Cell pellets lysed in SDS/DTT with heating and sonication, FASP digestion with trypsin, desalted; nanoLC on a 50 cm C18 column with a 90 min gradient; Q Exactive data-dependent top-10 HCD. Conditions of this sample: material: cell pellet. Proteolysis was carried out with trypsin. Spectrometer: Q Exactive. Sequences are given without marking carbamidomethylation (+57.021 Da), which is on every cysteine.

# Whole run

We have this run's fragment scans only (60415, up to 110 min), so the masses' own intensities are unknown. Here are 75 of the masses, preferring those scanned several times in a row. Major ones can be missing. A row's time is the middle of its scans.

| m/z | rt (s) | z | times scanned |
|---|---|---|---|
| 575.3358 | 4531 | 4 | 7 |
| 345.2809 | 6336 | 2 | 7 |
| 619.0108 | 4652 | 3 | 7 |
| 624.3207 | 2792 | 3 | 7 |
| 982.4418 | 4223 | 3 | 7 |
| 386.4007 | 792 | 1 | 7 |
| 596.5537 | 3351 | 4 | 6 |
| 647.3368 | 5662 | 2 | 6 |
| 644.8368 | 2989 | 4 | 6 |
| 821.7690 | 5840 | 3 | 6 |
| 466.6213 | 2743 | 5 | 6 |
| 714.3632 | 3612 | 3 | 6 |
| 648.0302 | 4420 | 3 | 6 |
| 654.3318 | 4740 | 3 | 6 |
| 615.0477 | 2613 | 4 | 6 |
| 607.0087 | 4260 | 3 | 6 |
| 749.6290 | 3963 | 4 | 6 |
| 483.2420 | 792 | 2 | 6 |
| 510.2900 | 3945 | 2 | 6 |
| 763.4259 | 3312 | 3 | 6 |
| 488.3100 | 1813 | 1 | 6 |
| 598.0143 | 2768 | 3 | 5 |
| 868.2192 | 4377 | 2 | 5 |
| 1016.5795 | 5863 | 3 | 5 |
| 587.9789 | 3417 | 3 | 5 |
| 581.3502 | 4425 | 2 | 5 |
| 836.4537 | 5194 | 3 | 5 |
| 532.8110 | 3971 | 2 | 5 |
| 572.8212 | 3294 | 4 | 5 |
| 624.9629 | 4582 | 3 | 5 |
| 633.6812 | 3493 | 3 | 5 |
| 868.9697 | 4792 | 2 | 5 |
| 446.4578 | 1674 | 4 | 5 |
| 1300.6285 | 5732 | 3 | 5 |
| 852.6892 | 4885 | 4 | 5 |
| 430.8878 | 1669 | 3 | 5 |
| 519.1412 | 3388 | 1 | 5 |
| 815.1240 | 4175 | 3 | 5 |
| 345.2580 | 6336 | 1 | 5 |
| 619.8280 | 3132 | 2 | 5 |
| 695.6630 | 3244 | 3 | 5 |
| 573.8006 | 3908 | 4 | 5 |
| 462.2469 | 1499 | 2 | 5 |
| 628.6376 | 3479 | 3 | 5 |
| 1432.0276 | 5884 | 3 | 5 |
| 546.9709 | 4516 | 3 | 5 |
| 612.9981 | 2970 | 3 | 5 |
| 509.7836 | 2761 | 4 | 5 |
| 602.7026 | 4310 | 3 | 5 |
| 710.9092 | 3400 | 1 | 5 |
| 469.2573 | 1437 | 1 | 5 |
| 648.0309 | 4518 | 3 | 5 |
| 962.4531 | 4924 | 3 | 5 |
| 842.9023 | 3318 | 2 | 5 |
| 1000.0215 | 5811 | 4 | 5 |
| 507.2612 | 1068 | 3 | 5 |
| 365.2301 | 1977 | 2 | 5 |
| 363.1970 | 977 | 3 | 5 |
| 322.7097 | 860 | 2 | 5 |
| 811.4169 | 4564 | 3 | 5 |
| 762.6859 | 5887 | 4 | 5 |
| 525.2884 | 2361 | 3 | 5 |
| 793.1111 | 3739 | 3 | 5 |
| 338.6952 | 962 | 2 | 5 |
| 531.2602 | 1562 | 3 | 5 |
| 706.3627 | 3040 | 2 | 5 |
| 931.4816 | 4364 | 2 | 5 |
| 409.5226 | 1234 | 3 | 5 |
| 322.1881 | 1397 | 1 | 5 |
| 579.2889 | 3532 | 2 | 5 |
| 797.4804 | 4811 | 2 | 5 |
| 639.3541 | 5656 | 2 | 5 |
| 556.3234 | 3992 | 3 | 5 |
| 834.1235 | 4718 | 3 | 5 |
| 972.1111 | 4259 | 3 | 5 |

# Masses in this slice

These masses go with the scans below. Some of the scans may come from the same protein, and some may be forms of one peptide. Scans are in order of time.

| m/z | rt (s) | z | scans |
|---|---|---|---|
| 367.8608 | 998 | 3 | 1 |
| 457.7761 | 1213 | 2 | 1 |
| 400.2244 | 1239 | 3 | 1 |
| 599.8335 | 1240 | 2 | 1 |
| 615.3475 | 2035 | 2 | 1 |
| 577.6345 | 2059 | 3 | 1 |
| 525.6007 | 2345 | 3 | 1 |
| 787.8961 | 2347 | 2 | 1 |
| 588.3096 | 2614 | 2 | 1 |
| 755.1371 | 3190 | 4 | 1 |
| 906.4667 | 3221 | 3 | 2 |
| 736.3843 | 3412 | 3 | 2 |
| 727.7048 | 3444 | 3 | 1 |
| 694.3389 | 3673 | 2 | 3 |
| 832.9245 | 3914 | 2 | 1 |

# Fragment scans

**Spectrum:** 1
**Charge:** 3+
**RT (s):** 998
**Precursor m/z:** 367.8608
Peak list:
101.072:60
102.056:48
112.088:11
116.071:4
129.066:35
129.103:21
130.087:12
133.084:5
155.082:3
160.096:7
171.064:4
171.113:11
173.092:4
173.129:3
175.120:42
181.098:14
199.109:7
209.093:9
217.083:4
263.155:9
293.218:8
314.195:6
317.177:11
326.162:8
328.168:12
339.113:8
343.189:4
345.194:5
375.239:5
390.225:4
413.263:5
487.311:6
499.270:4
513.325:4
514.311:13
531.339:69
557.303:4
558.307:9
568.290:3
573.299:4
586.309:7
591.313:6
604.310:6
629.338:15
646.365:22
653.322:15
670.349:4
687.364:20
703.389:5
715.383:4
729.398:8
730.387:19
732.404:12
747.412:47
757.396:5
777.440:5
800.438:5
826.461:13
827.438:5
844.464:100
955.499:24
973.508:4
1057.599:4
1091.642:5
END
Top hit: GAEPTDTVRR
Certainty: 0.99
Protein: Small ribosomal subunit protein bS16 (rpsP, A0A0B7GYM5, Treponema phagedenis)
Fragment ions: y7 at 844.464 | y4 at 531.339 | a2 at 101.072 | Imm-E at 102.056 | y6 at 747.412 | y1 at 175.120 | b2 at 129.066 | y8-H2O at 955.499 | y5 at 646.365 | y6-NH3 at 730.387 | y5-NH3 at 629.338 | int PT-H2O at 181.098 | y7-H2O at 826.461 | y4-NH3 at 514.311 | Imm-R-NH3 at 112.088 | int PT-CO at 171.113 | y6-H2O at 729.398 | int PT at 199.109 | y2-NH3 at 314.195 | y7-NH3 at 827.438 | y3-NH3 at 413.263 | y8 at 973.508 | int TD at 217.083 | y4-H2O at 513.325

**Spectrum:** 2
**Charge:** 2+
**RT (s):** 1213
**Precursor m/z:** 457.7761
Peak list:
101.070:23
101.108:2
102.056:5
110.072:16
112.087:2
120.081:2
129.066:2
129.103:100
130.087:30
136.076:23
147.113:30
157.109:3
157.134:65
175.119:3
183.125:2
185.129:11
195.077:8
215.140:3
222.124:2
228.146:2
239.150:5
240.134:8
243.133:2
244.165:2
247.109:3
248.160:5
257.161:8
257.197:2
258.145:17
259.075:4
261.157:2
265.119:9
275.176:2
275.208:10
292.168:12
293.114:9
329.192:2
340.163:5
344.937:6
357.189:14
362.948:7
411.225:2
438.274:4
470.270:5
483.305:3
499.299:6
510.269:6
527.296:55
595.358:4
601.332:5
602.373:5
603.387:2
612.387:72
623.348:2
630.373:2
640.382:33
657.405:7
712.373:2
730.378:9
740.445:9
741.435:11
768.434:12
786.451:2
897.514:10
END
Top hit: RAEIGLQK
Certainty: 0.99
Protein: ABC transporter permease (FUT82_07555, A0A0B7GVT5, Treponema phagedenis)
Fragment ions: y1-H2O at 129.103 | a6 at 612.387 | b5 at 527.296 | b6 at 640.382 | y1 at 147.113 | y1-NH3 at 130.087 | Imm-Q at 101.070 | y2-NH3 at 258.145 | b3 at 357.189 | b7 at 768.434 | a7 at 740.445 | y2-H2O at 257.161 | a5 at 499.299 | b5-NH3 at 510.269 | b4 at 470.270 | Imm-E at 102.056 | b3-NH3 at 340.163 | Imm-R-NH3 at 112.087 | b2 at 228.146 | a3 at 329.192 | b6-NH3 at 623.348 | y2 at 275.176 | Imm-K at 101.108

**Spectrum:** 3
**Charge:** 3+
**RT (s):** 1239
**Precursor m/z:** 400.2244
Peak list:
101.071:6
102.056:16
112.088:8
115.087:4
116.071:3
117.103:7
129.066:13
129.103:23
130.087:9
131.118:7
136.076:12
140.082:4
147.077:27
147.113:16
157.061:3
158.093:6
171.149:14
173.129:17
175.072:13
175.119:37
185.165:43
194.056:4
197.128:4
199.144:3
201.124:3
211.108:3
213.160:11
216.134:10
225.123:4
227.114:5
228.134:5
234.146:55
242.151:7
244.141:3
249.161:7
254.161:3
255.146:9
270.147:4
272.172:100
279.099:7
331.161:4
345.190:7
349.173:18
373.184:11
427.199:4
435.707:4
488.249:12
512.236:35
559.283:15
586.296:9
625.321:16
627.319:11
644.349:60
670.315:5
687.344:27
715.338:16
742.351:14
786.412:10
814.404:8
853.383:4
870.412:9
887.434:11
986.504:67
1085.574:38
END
Top hit: IVVQDSREPR
Certainty: 0.98
Protein: Small ribosomal subunit protein bS16 (rpsP, A0A0B7GYM5, Treponema phagedenis)
Fragment ions: y2 at 272.172 | y8 at 986.504 | y5 at 644.349 | a2 at 185.165 | y9 at 1085.574 | y1 at 175.119 | Imm-E at 102.056 | b6-NH3 at 625.321 | int VV-CO at 171.149 | y6-NH3 at 742.351 | y5-NH3 at 627.319 | b2 at 213.160 | int SRE at 373.184 | y7 at 887.434 | y2-NH3 at 255.146 | y7-NH3 at 870.412 | Imm-R-NH3 at 112.088 | Imm-Q at 101.071 | y1-NH3 at 158.093 | int VQ at 228.134 | y7-NH3++ at 435.707 | int VV at 199.144 | y2-H2O at 254.161 | int SR at 244.141

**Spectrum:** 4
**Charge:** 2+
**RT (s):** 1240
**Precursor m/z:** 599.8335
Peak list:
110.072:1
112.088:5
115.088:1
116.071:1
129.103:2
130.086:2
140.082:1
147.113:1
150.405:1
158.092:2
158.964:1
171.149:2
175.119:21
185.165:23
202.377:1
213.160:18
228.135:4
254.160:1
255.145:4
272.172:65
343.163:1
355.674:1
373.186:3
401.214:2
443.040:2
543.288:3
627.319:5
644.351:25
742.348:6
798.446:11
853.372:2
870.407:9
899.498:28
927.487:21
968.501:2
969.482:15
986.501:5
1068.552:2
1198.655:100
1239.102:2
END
Same neutral mass as scan 3, in a different charge state and at about the same time. Shared peaks include that scan's b2, y1, y2, y5 and y8.
Top hit: IVVQDSREPR
Certainty: 0.99
Protein: Small ribosomal subunit protein bS16 (rpsP, A0A0B7GYM5, Treponema phagedenis)
Fragment ions: parent at 1198.655 | y2 at 272.172 | a8 at 899.498 | y5 at 644.351 | a2 at 185.165 | b8 at 927.487 | y1 at 175.119 | b2 at 213.160 | y8-NH3 at 969.482 | b7 at 798.446 | y7-NH3 at 870.407 | y6-NH3 at 742.348 | y5-NH3 at 627.319 | y8 at 986.501 | Imm-R-NH3 at 112.088 | int VQ at 228.135 | y2-NH3 at 255.145 | y9++ at 543.288 | int SRE at 373.186 | y9-NH3 at 1068.552 | y1-NH3 at 158.092 | y3 at 401.214 | int VQD at 343.163 | y2-H2O at 254.160

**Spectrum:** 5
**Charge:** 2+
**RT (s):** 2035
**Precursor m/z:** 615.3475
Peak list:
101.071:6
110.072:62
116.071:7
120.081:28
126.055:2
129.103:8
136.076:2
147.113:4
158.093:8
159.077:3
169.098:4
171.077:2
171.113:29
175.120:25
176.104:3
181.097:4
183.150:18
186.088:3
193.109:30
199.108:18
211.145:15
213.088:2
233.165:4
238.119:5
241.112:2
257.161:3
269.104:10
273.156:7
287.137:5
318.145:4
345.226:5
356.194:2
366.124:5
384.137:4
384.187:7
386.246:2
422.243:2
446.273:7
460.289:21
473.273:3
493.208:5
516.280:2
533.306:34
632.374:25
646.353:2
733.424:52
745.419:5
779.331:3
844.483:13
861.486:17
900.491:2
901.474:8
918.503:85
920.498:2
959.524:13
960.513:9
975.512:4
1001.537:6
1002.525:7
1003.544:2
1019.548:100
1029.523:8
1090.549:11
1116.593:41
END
Top hit: LPTGQTVSTGIR
Certainty: 0.99
Protein: ABC transporter permease (FUT82_07555, A0A0B7GVT5, Treponema phagedenis)
Fragment ions: y10 at 1019.548 | y9 at 918.503 | y7 at 733.424 | y5 at 533.306 | int GI at 171.113 | y6 at 632.374 | y1 at 175.120 | a2 at 183.150 | int PT at 199.108 | y8 at 861.486 | b2 at 211.145 | y9-NH3 at 901.474 | y1-NH3 at 158.093 | y10-NH3 at 1002.525 | int PTGQ at 384.187 | y4 at 446.273 | y10-H2O at 1001.537 | Imm-Q at 101.071 | y3 at 345.226 | int TGQ at 287.137 | int PT-H2O at 181.097 | int TG at 159.077 | int GQ at 186.088 | y9-H2O at 900.491 | y8-H2O++ at 422.243 | y5-NH3 at 516.280
Another precursor seems to contribute: HMDVVADSVVR [z=2] - b3 at 384.137 | y4 at 460.289 | y6 at 646.353 | y7 at 745.419 | y9 at 959.524

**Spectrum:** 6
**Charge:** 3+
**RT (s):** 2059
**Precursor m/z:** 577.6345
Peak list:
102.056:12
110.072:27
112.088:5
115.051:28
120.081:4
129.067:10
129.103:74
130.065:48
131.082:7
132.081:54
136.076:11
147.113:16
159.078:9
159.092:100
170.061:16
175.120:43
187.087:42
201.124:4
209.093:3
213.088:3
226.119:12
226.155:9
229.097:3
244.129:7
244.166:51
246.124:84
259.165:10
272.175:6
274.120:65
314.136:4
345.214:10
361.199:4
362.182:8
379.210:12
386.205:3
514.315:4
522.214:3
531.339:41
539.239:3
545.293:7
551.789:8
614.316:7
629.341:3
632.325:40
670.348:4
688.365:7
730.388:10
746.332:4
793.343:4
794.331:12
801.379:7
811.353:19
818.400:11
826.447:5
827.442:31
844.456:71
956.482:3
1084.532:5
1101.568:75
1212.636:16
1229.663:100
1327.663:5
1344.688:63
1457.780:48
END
Top hit: SWLDKGAEPTDTVRR
Certainty: 0.95
Protein: Small ribosomal subunit protein bS16 (rpsP, A0A0B7GYM5, Treponema phagedenis)
Fragment ions: Imm-W at 159.092 | y11 at 1229.663 | a2 at 246.124 | y10 at 1101.568 | b2 at 274.120 | y12 at 1344.688 | y13 at 1457.780 | y1 at 175.120 | y4 at 531.339 | y7-NH3 at 827.442 | y11-NH3 at 1212.636 | Imm-E at 102.056 | int GA at 129.067 | y6-NH3 at 730.388 | int DK at 244.129 | y12-NH3 at 1327.663 | Imm-R-NH3 at 112.088 | y7-H2O at 826.447 | y10-NH3 at 1084.532 | y4-NH3 at 514.315 | int PTD at 314.136 | int TV at 201.124 | int KGAE at 386.205 | y5-NH3 at 629.341 | y8-NH3 at 956.482

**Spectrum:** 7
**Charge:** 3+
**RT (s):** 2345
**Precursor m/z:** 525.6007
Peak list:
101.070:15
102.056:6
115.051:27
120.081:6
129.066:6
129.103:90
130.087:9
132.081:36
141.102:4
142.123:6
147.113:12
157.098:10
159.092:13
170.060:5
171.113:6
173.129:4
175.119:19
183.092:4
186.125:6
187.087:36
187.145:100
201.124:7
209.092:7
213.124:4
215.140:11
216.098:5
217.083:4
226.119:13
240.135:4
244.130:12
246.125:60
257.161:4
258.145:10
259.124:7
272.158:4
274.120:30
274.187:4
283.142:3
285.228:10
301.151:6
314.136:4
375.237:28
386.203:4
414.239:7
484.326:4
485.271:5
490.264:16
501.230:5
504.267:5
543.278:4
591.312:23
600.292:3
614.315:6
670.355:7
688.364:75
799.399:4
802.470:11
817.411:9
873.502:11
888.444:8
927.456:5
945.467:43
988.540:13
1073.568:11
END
Relative to scan 6, the neutral mass is about 156.10 Da lighter. Recurring here: that scan's b2 and y1. Moved by the same mass: scan 6's y4 to 375.237 (y3 here), y10 to 945.467 (y9 here), y11 to 1073.568 (y10 here).
Top hit: SWLDKGAEPTDTVR
Certainty: 0.99
Protein: Small ribosomal subunit protein bS16 (rpsP, A0A0B7GYM5, Treponema phagedenis)
Fragment ions: y6 at 688.364 | a2 at 246.125 | y9 at 945.467 | b2 at 274.120 | y3 at 375.237 | y5 at 591.312 | y1 at 175.119 | y4 at 490.264 | Imm-W at 159.092 | y10 at 1073.568 | y7 at 817.411 | y8 at 888.444 | y6-H2O at 670.355 | int LDKG at 414.239 | Imm-E at 102.056 | int DKG at 301.151 | y9-H2O at 927.456 | y7-H2O at 799.399 | int KGAE at 386.203 | y2-NH3 at 257.161 | int PTD at 314.136 | y2 at 274.187

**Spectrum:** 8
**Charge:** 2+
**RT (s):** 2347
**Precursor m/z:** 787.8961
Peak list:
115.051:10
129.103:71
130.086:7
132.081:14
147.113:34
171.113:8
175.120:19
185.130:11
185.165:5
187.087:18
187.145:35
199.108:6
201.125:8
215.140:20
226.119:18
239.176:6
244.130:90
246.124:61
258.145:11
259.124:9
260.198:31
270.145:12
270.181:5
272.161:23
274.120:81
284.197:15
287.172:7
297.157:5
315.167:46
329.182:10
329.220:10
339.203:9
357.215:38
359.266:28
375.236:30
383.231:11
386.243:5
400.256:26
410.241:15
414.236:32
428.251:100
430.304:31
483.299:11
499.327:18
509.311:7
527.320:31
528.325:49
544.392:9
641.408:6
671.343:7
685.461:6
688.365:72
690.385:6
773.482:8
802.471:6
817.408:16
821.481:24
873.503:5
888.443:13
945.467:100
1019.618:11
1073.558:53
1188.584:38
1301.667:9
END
Same neutral mass as scan 7, in a different charge state and at about the same time. The peaks in common include that scan's b2, y1, y3, y6, y7, y8, y9 and y10.
Top hit: SWLDKGAEPTDTVR
Certainty: 0.99
Protein: Small ribosomal subunit protein bS16 (rpsP, A0A0B7GYM5, Treponema phagedenis)
Fragment ions: y9 at 945.467 | b2 at 274.120 | y6 at 688.365 | a2 at 246.124 | y10 at 1073.558 | int LDK at 357.215 | y11 at 1188.584 | int LDKG at 414.236 | y3 at 375.236 | y1 at 175.120 | y7 at 817.408 | y8 at 888.443 | y12 at 1301.667 | y6-NH3 at 671.343

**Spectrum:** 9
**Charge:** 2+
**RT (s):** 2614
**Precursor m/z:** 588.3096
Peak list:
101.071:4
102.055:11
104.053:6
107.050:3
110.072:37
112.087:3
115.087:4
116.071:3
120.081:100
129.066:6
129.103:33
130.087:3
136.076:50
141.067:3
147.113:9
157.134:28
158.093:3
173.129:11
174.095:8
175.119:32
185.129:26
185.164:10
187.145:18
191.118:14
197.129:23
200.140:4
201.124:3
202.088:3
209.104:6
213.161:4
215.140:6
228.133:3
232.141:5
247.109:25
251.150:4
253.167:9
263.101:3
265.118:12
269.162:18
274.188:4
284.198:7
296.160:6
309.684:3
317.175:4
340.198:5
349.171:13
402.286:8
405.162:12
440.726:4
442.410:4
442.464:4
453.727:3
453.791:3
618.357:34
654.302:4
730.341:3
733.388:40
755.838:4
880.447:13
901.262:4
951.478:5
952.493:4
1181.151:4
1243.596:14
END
Top hit: [-17.0265]-QIAFDSEKVR
Certainty: 0.99
Protein: Small ribosomal subunit protein bS16 (rpsP, A0A0B7GYM5, Treponema phagedenis)
Fragment ions: Imm-F at 120.081 | y6 at 733.388 | y5 at 618.357 | y1 at 175.119 | a2 at 197.129 | y7 at 880.447 | Imm-E at 102.055 | y3 at 402.286 | b3 at 296.160 | y8 at 951.478 | Imm-Q at 101.071 | y7++ at 440.726 | y2 at 274.188 | y1-NH3 at 158.093 | y5++ at 309.684 | Imm-R-NH3 at 112.087

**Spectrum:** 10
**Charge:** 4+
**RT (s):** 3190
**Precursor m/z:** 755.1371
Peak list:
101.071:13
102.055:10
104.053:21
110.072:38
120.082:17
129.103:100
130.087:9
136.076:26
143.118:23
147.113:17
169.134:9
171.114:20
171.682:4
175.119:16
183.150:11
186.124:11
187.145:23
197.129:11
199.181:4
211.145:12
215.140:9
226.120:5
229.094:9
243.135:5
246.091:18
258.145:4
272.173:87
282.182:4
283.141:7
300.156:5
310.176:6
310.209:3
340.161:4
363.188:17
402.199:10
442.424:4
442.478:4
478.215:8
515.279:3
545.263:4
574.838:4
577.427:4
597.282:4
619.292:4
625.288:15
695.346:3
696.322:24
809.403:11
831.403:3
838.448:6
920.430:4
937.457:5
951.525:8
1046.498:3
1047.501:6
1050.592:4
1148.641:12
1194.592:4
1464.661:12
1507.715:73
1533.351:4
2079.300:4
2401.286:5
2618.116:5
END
Top hit: DGKTIEELGIYHPIAAEDKQIAFDSEK
Certainty: 0.90
Protein: Small ribosomal subunit protein bS16 (rpsP, A0A0B7GYM5, Treponema phagedenis)
Fragment ions: y1-H2O at 129.103 | Imm-H at 110.072 | Imm-Y at 136.076 | y6 at 696.322 | y1 at 147.113 | y3 at 363.188 | Imm-F at 120.082 | y5 at 625.288 | Imm-Q at 101.071 | y7 at 809.403 | Imm-E at 102.055 | b4 at 402.199 | y1-NH3 at 130.087 | y4 at 478.215 | b3-H2O at 283.141 | y8 at 937.457 | int ELG at 300.156 | b5++ at 258.145 | y8-NH3 at 920.430 | int PIA at 282.182 | b5 at 515.279

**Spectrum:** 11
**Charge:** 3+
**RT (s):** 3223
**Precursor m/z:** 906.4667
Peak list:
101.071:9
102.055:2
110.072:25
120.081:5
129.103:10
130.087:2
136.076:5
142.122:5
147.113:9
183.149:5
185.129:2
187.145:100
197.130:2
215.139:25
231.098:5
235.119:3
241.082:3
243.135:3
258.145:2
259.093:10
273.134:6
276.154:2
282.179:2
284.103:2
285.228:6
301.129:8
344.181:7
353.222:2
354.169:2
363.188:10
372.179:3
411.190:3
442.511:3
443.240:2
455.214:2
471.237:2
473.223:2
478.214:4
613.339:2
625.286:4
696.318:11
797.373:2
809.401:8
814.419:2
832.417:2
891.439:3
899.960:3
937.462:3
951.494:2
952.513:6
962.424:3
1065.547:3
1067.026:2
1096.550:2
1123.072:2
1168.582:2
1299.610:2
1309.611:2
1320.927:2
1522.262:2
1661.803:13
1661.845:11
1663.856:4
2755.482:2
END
Relative to scan 10, the neutral mass is about 300.14 Da lighter. Shared peaks include that scan's y1, y3, y4, y5, y6, y7 and y8. Moved by the same mass: that scan's b5 to 215.139 (b2 here).
Top hit: TIEELGIYHPIAAEDKQIAFDSEK
Certainty: 0.99
Protein: Small ribosomal subunit protein bS16 (rpsP, A0A0B7GYM5, Treponema phagedenis)
Fragment ions: a2 at 187.145 | Imm-H at 110.072 | b2 at 215.139 | y6 at 696.318 | y15 at 1661.845 | int EE at 259.093 | y1-H2O at 129.103 | y3 at 363.188 | y1 at 147.113 | Imm-Q at 101.071 | y7 at 809.401 | int YH at 301.129 | b3 at 344.181 | int YH-CO at 273.134 | y4-NH3++ at 231.098 | Imm-Y at 136.076 | Imm-F at 120.081 | y4 at 478.214 | y5 at 625.286 | y9 at 1065.547 | y16-NH3++ at 891.439 | int IEE at 372.179 | int HP at 235.119 | y8 at 937.462 | int EE-H2O at 241.082 | int IE at 243.135 | y16++ at 899.960 | int GIYH at 471.237 | b4 at 473.223 | y20++ at 1123.072 | Imm-E at 102.055 | int PIA at 282.179 | y2 at 276.154 | y2-H2O at 258.145 | b2-H2O at 197.130 | y11 at 1309.611 | int IA at 185.129 | y1-NH3 at 130.087 | b4-H2O at 455.214

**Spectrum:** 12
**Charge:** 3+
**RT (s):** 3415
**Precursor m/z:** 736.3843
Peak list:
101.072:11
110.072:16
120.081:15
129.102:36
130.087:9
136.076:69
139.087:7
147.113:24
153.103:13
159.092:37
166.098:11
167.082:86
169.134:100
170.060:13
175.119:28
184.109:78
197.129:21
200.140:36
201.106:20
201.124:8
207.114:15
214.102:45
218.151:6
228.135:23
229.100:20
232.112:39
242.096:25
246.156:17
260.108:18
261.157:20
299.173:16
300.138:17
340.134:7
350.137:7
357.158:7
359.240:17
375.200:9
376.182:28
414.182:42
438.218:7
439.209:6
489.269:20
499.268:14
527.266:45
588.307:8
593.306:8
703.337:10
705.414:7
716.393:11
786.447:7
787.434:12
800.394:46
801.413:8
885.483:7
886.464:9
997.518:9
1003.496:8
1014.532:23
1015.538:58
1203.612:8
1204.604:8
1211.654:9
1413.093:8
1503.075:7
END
Top hit: NIVEHIEVSALTTPDNDLAR
Certainty: 0.90
Protein: ABC transporter permease (FUT82_07555, A0A0B7GVT5, Treponema phagedenis)
Fragment ions: y7 at 800.394 | a2 at 200.140 | y1 at 175.119 | b2 at 228.135 | y2 at 246.156 | y3 at 359.240 | Imm-H at 110.072 | y6 at 703.337 | y5 at 588.307 | b15-H2O++ at 801.413 | b5 at 593.306

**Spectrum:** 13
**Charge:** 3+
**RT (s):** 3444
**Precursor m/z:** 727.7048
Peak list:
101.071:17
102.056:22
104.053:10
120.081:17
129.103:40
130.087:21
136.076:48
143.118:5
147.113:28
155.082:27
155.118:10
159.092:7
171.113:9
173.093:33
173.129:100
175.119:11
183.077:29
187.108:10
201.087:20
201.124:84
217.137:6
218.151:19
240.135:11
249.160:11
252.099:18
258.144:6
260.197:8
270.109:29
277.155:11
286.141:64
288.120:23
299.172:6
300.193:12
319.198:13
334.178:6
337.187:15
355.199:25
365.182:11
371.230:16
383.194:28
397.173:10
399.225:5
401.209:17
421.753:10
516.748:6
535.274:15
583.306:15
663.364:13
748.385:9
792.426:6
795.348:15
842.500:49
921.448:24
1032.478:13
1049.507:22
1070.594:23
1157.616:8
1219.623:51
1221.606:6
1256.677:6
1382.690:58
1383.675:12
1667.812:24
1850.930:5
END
Top hit: EASLLGDIYGLQEEKSETAK
Certainty: 0.99
Protein: ABC transporter permease (FUT82_07555, A0A0B7GVT5, Treponema phagedenis)
Fragment ions: y2-NH3 at 201.124 | int LGD at 286.141 | y12 at 1382.690 | y11 at 1219.623 | Imm-Y at 136.076 | y1-H2O at 129.103 | a2 at 173.093 | b3-H2O at 270.109 | b2-H2O at 183.077 | y1 at 147.113 | b4-H2O at 383.194 | y8 at 921.448 | y15 at 1667.812 | b3 at 288.120 | a1 at 102.056 | y9 at 1049.507 | y1-NH3 at 130.087 | b2 at 201.087 | y2 at 218.151 | b4 at 401.209 | Imm-Q at 101.071 | int SLLG at 371.230 | y5 at 535.274 | y3 at 319.198 | y6 at 663.364 | y9-NH3 at 1032.478 | int EK-H2O at 240.135 | int IY at 277.155 | int IY-CO at 249.160 | y13++ at 748.385 | int LG at 171.113 | y9-NH3++ at 516.748 | int IYG at 334.178 | int EK at 258.144 | int GLQ at 299.172 | int LG-CO at 143.118 | int LLGD at 399.225

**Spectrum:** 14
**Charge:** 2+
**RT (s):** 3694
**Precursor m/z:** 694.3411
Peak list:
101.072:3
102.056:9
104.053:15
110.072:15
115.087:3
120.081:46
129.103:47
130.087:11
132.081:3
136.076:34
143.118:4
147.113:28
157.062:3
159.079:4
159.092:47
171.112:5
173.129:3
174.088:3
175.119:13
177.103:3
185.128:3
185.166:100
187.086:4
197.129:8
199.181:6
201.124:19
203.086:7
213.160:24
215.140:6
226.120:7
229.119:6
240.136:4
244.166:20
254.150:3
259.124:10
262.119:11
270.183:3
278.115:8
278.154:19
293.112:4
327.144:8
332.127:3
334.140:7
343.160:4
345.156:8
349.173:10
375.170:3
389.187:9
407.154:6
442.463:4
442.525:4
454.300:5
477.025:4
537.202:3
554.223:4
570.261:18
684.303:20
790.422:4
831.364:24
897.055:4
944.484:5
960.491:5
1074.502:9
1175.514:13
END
Top hit: VIGTWFNYEMK
Certainty: 0.99
Protein: ABC transporter permease (FUT82_07555, A0A0B7GVT5, Treponema phagedenis)
Fragment ions: a2 at 185.166 | y1-H2O at 129.103 | Imm-W at 159.092 | Imm-F at 120.081 | Imm-Y at 136.076 | y1 at 147.113 | b2 at 213.160 | y5 at 684.303 | y2 at 278.154 | y4 at 570.261 | Imm-M at 104.053 | y9 at 1175.514 | y1-NH3 at 130.087 | int FN at 262.119 | Imm-E at 102.056 | y3-H2O at 389.187 | int NY at 278.115 | int GTW at 345.156 | int GTW-H2O at 327.144 | y5-NH3++ at 334.140 | int NYE at 407.154 | int IG at 171.112 | int YE at 293.112 | int FNYE at 554.223 | int GT at 159.079 | int IG-CO at 143.118 | b3 at 270.183

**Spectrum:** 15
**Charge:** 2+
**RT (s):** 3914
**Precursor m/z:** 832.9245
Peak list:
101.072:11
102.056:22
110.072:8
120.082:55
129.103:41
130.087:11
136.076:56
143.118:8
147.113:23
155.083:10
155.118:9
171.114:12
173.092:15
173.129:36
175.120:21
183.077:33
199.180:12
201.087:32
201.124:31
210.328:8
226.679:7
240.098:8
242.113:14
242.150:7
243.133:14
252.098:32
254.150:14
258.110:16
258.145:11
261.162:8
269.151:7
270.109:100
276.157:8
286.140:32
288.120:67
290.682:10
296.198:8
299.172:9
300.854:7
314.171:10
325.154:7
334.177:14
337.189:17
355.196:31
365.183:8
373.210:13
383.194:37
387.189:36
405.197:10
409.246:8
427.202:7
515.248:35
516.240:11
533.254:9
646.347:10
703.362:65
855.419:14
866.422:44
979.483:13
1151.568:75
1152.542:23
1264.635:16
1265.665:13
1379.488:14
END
Relative to scan 13, this peptide measures about 516.26 Da lighter. Recurring here: that scan's b2, b3 and y1. Moved by the same mass: scan 13's y8 to 405.197 (y3 here), y9 to 533.254 (y4 here), y11 to 703.362 (y6 here), y12 to 866.422 (y7 here), y15 to 1151.568 (y10 here).
Top hit: EASLLGDIYGLQEEK
Certainty: 0.99
Protein: ABC transporter permease (FUT82_07555, A0A0B7GVT5, Treponema phagedenis)
Fragment ions: b3-H2O at 270.109 | y10 at 1151.568 | b3 at 288.120 | y6 at 703.362 | Imm-Y at 136.076 | y7 at 866.422 | y1-H2O at 129.103 | b4-H2O at 383.194 | y3-H2O at 387.189 | int SL-CO at 173.129 | y4-H2O at 515.248 | b2-H2O at 183.077 | int LGD at 286.140 | b2 at 201.087 | int SL at 201.124 | y1 at 147.113 | a1 at 102.056 | y11 at 1264.635 | int QE at 258.110 | a2 at 173.092 | int IYG at 334.177 | int LG at 171.114 | y2-H2O at 258.145 | y4-NH3 at 516.240 | Imm-Q at 101.072 | y1-NH3 at 130.087 | y3 at 405.197 | y5 at 646.347 | y4 at 533.254 | int GLQ at 299.172 | y2 at 276.157 | int QE-H2O at 240.098 | int LG-CO at 143.118 | int LQ at 242.150

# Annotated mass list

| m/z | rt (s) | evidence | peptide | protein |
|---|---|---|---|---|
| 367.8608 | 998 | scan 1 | GAEPTDTVRR | rpsP |
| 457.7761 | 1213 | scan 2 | RAEIGLQK | ABC transporter permease (A0A0B7GVT5) |
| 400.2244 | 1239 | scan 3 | IVVQDSREPR | rpsP |
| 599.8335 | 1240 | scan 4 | IVVQDSREPR | rpsP |
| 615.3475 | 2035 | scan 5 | LPTGQTVSTGIR | ABC transporter permease (A0A0B7GVT5) |
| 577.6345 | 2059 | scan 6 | SWLDKGAEPTDTVRR | rpsP |
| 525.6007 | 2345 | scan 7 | SWLDKGAEPTDTVR | rpsP |
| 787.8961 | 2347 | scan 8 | SWLDKGAEPTDTVR | rpsP |
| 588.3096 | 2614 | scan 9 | [-17.0265]-QIAFDSEKVR | rpsP |
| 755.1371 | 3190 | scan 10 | DGKTIEELGIYHPIAAEDKQIAFDSEK | rpsP |
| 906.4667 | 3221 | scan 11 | TIEELGIYHPIAAEDKQIAFDSEK | rpsP |
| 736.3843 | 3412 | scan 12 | NIVEHIEVSALTTPDNDLAR | ABC transporter permease (A0A0B7GVT5) |
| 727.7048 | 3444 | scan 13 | EASLLGDIYGLQEEKSETAK | ABC transporter permease (A0A0B7GVT5) |
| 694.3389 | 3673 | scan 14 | VIGTWFNYEMK | ABC transporter permease (A0A0B7GVT5) |
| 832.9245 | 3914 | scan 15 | EASLLGDIYGLQEEK | ABC transporter permease (A0A0B7GVT5) |

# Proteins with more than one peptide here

- Scans 1, 3, 4, 6, 7, 8, 9, 10 and 11: 7 peptides of Small ribosomal subunit protein bS16 (rpsP, A0A0B7GYM5, Treponema phagedenis). These scans cover residues 28-81 of its 90 residues.
- Scans 2, 5, 12, 13, 14 and 15: 6 peptides of ABC transporter permease (FUT82_07555, A0A0B7GVT5, Treponema phagedenis). These scans cover residues 62-81, 122-144, 225-244 and 331-338 of its 427 residues.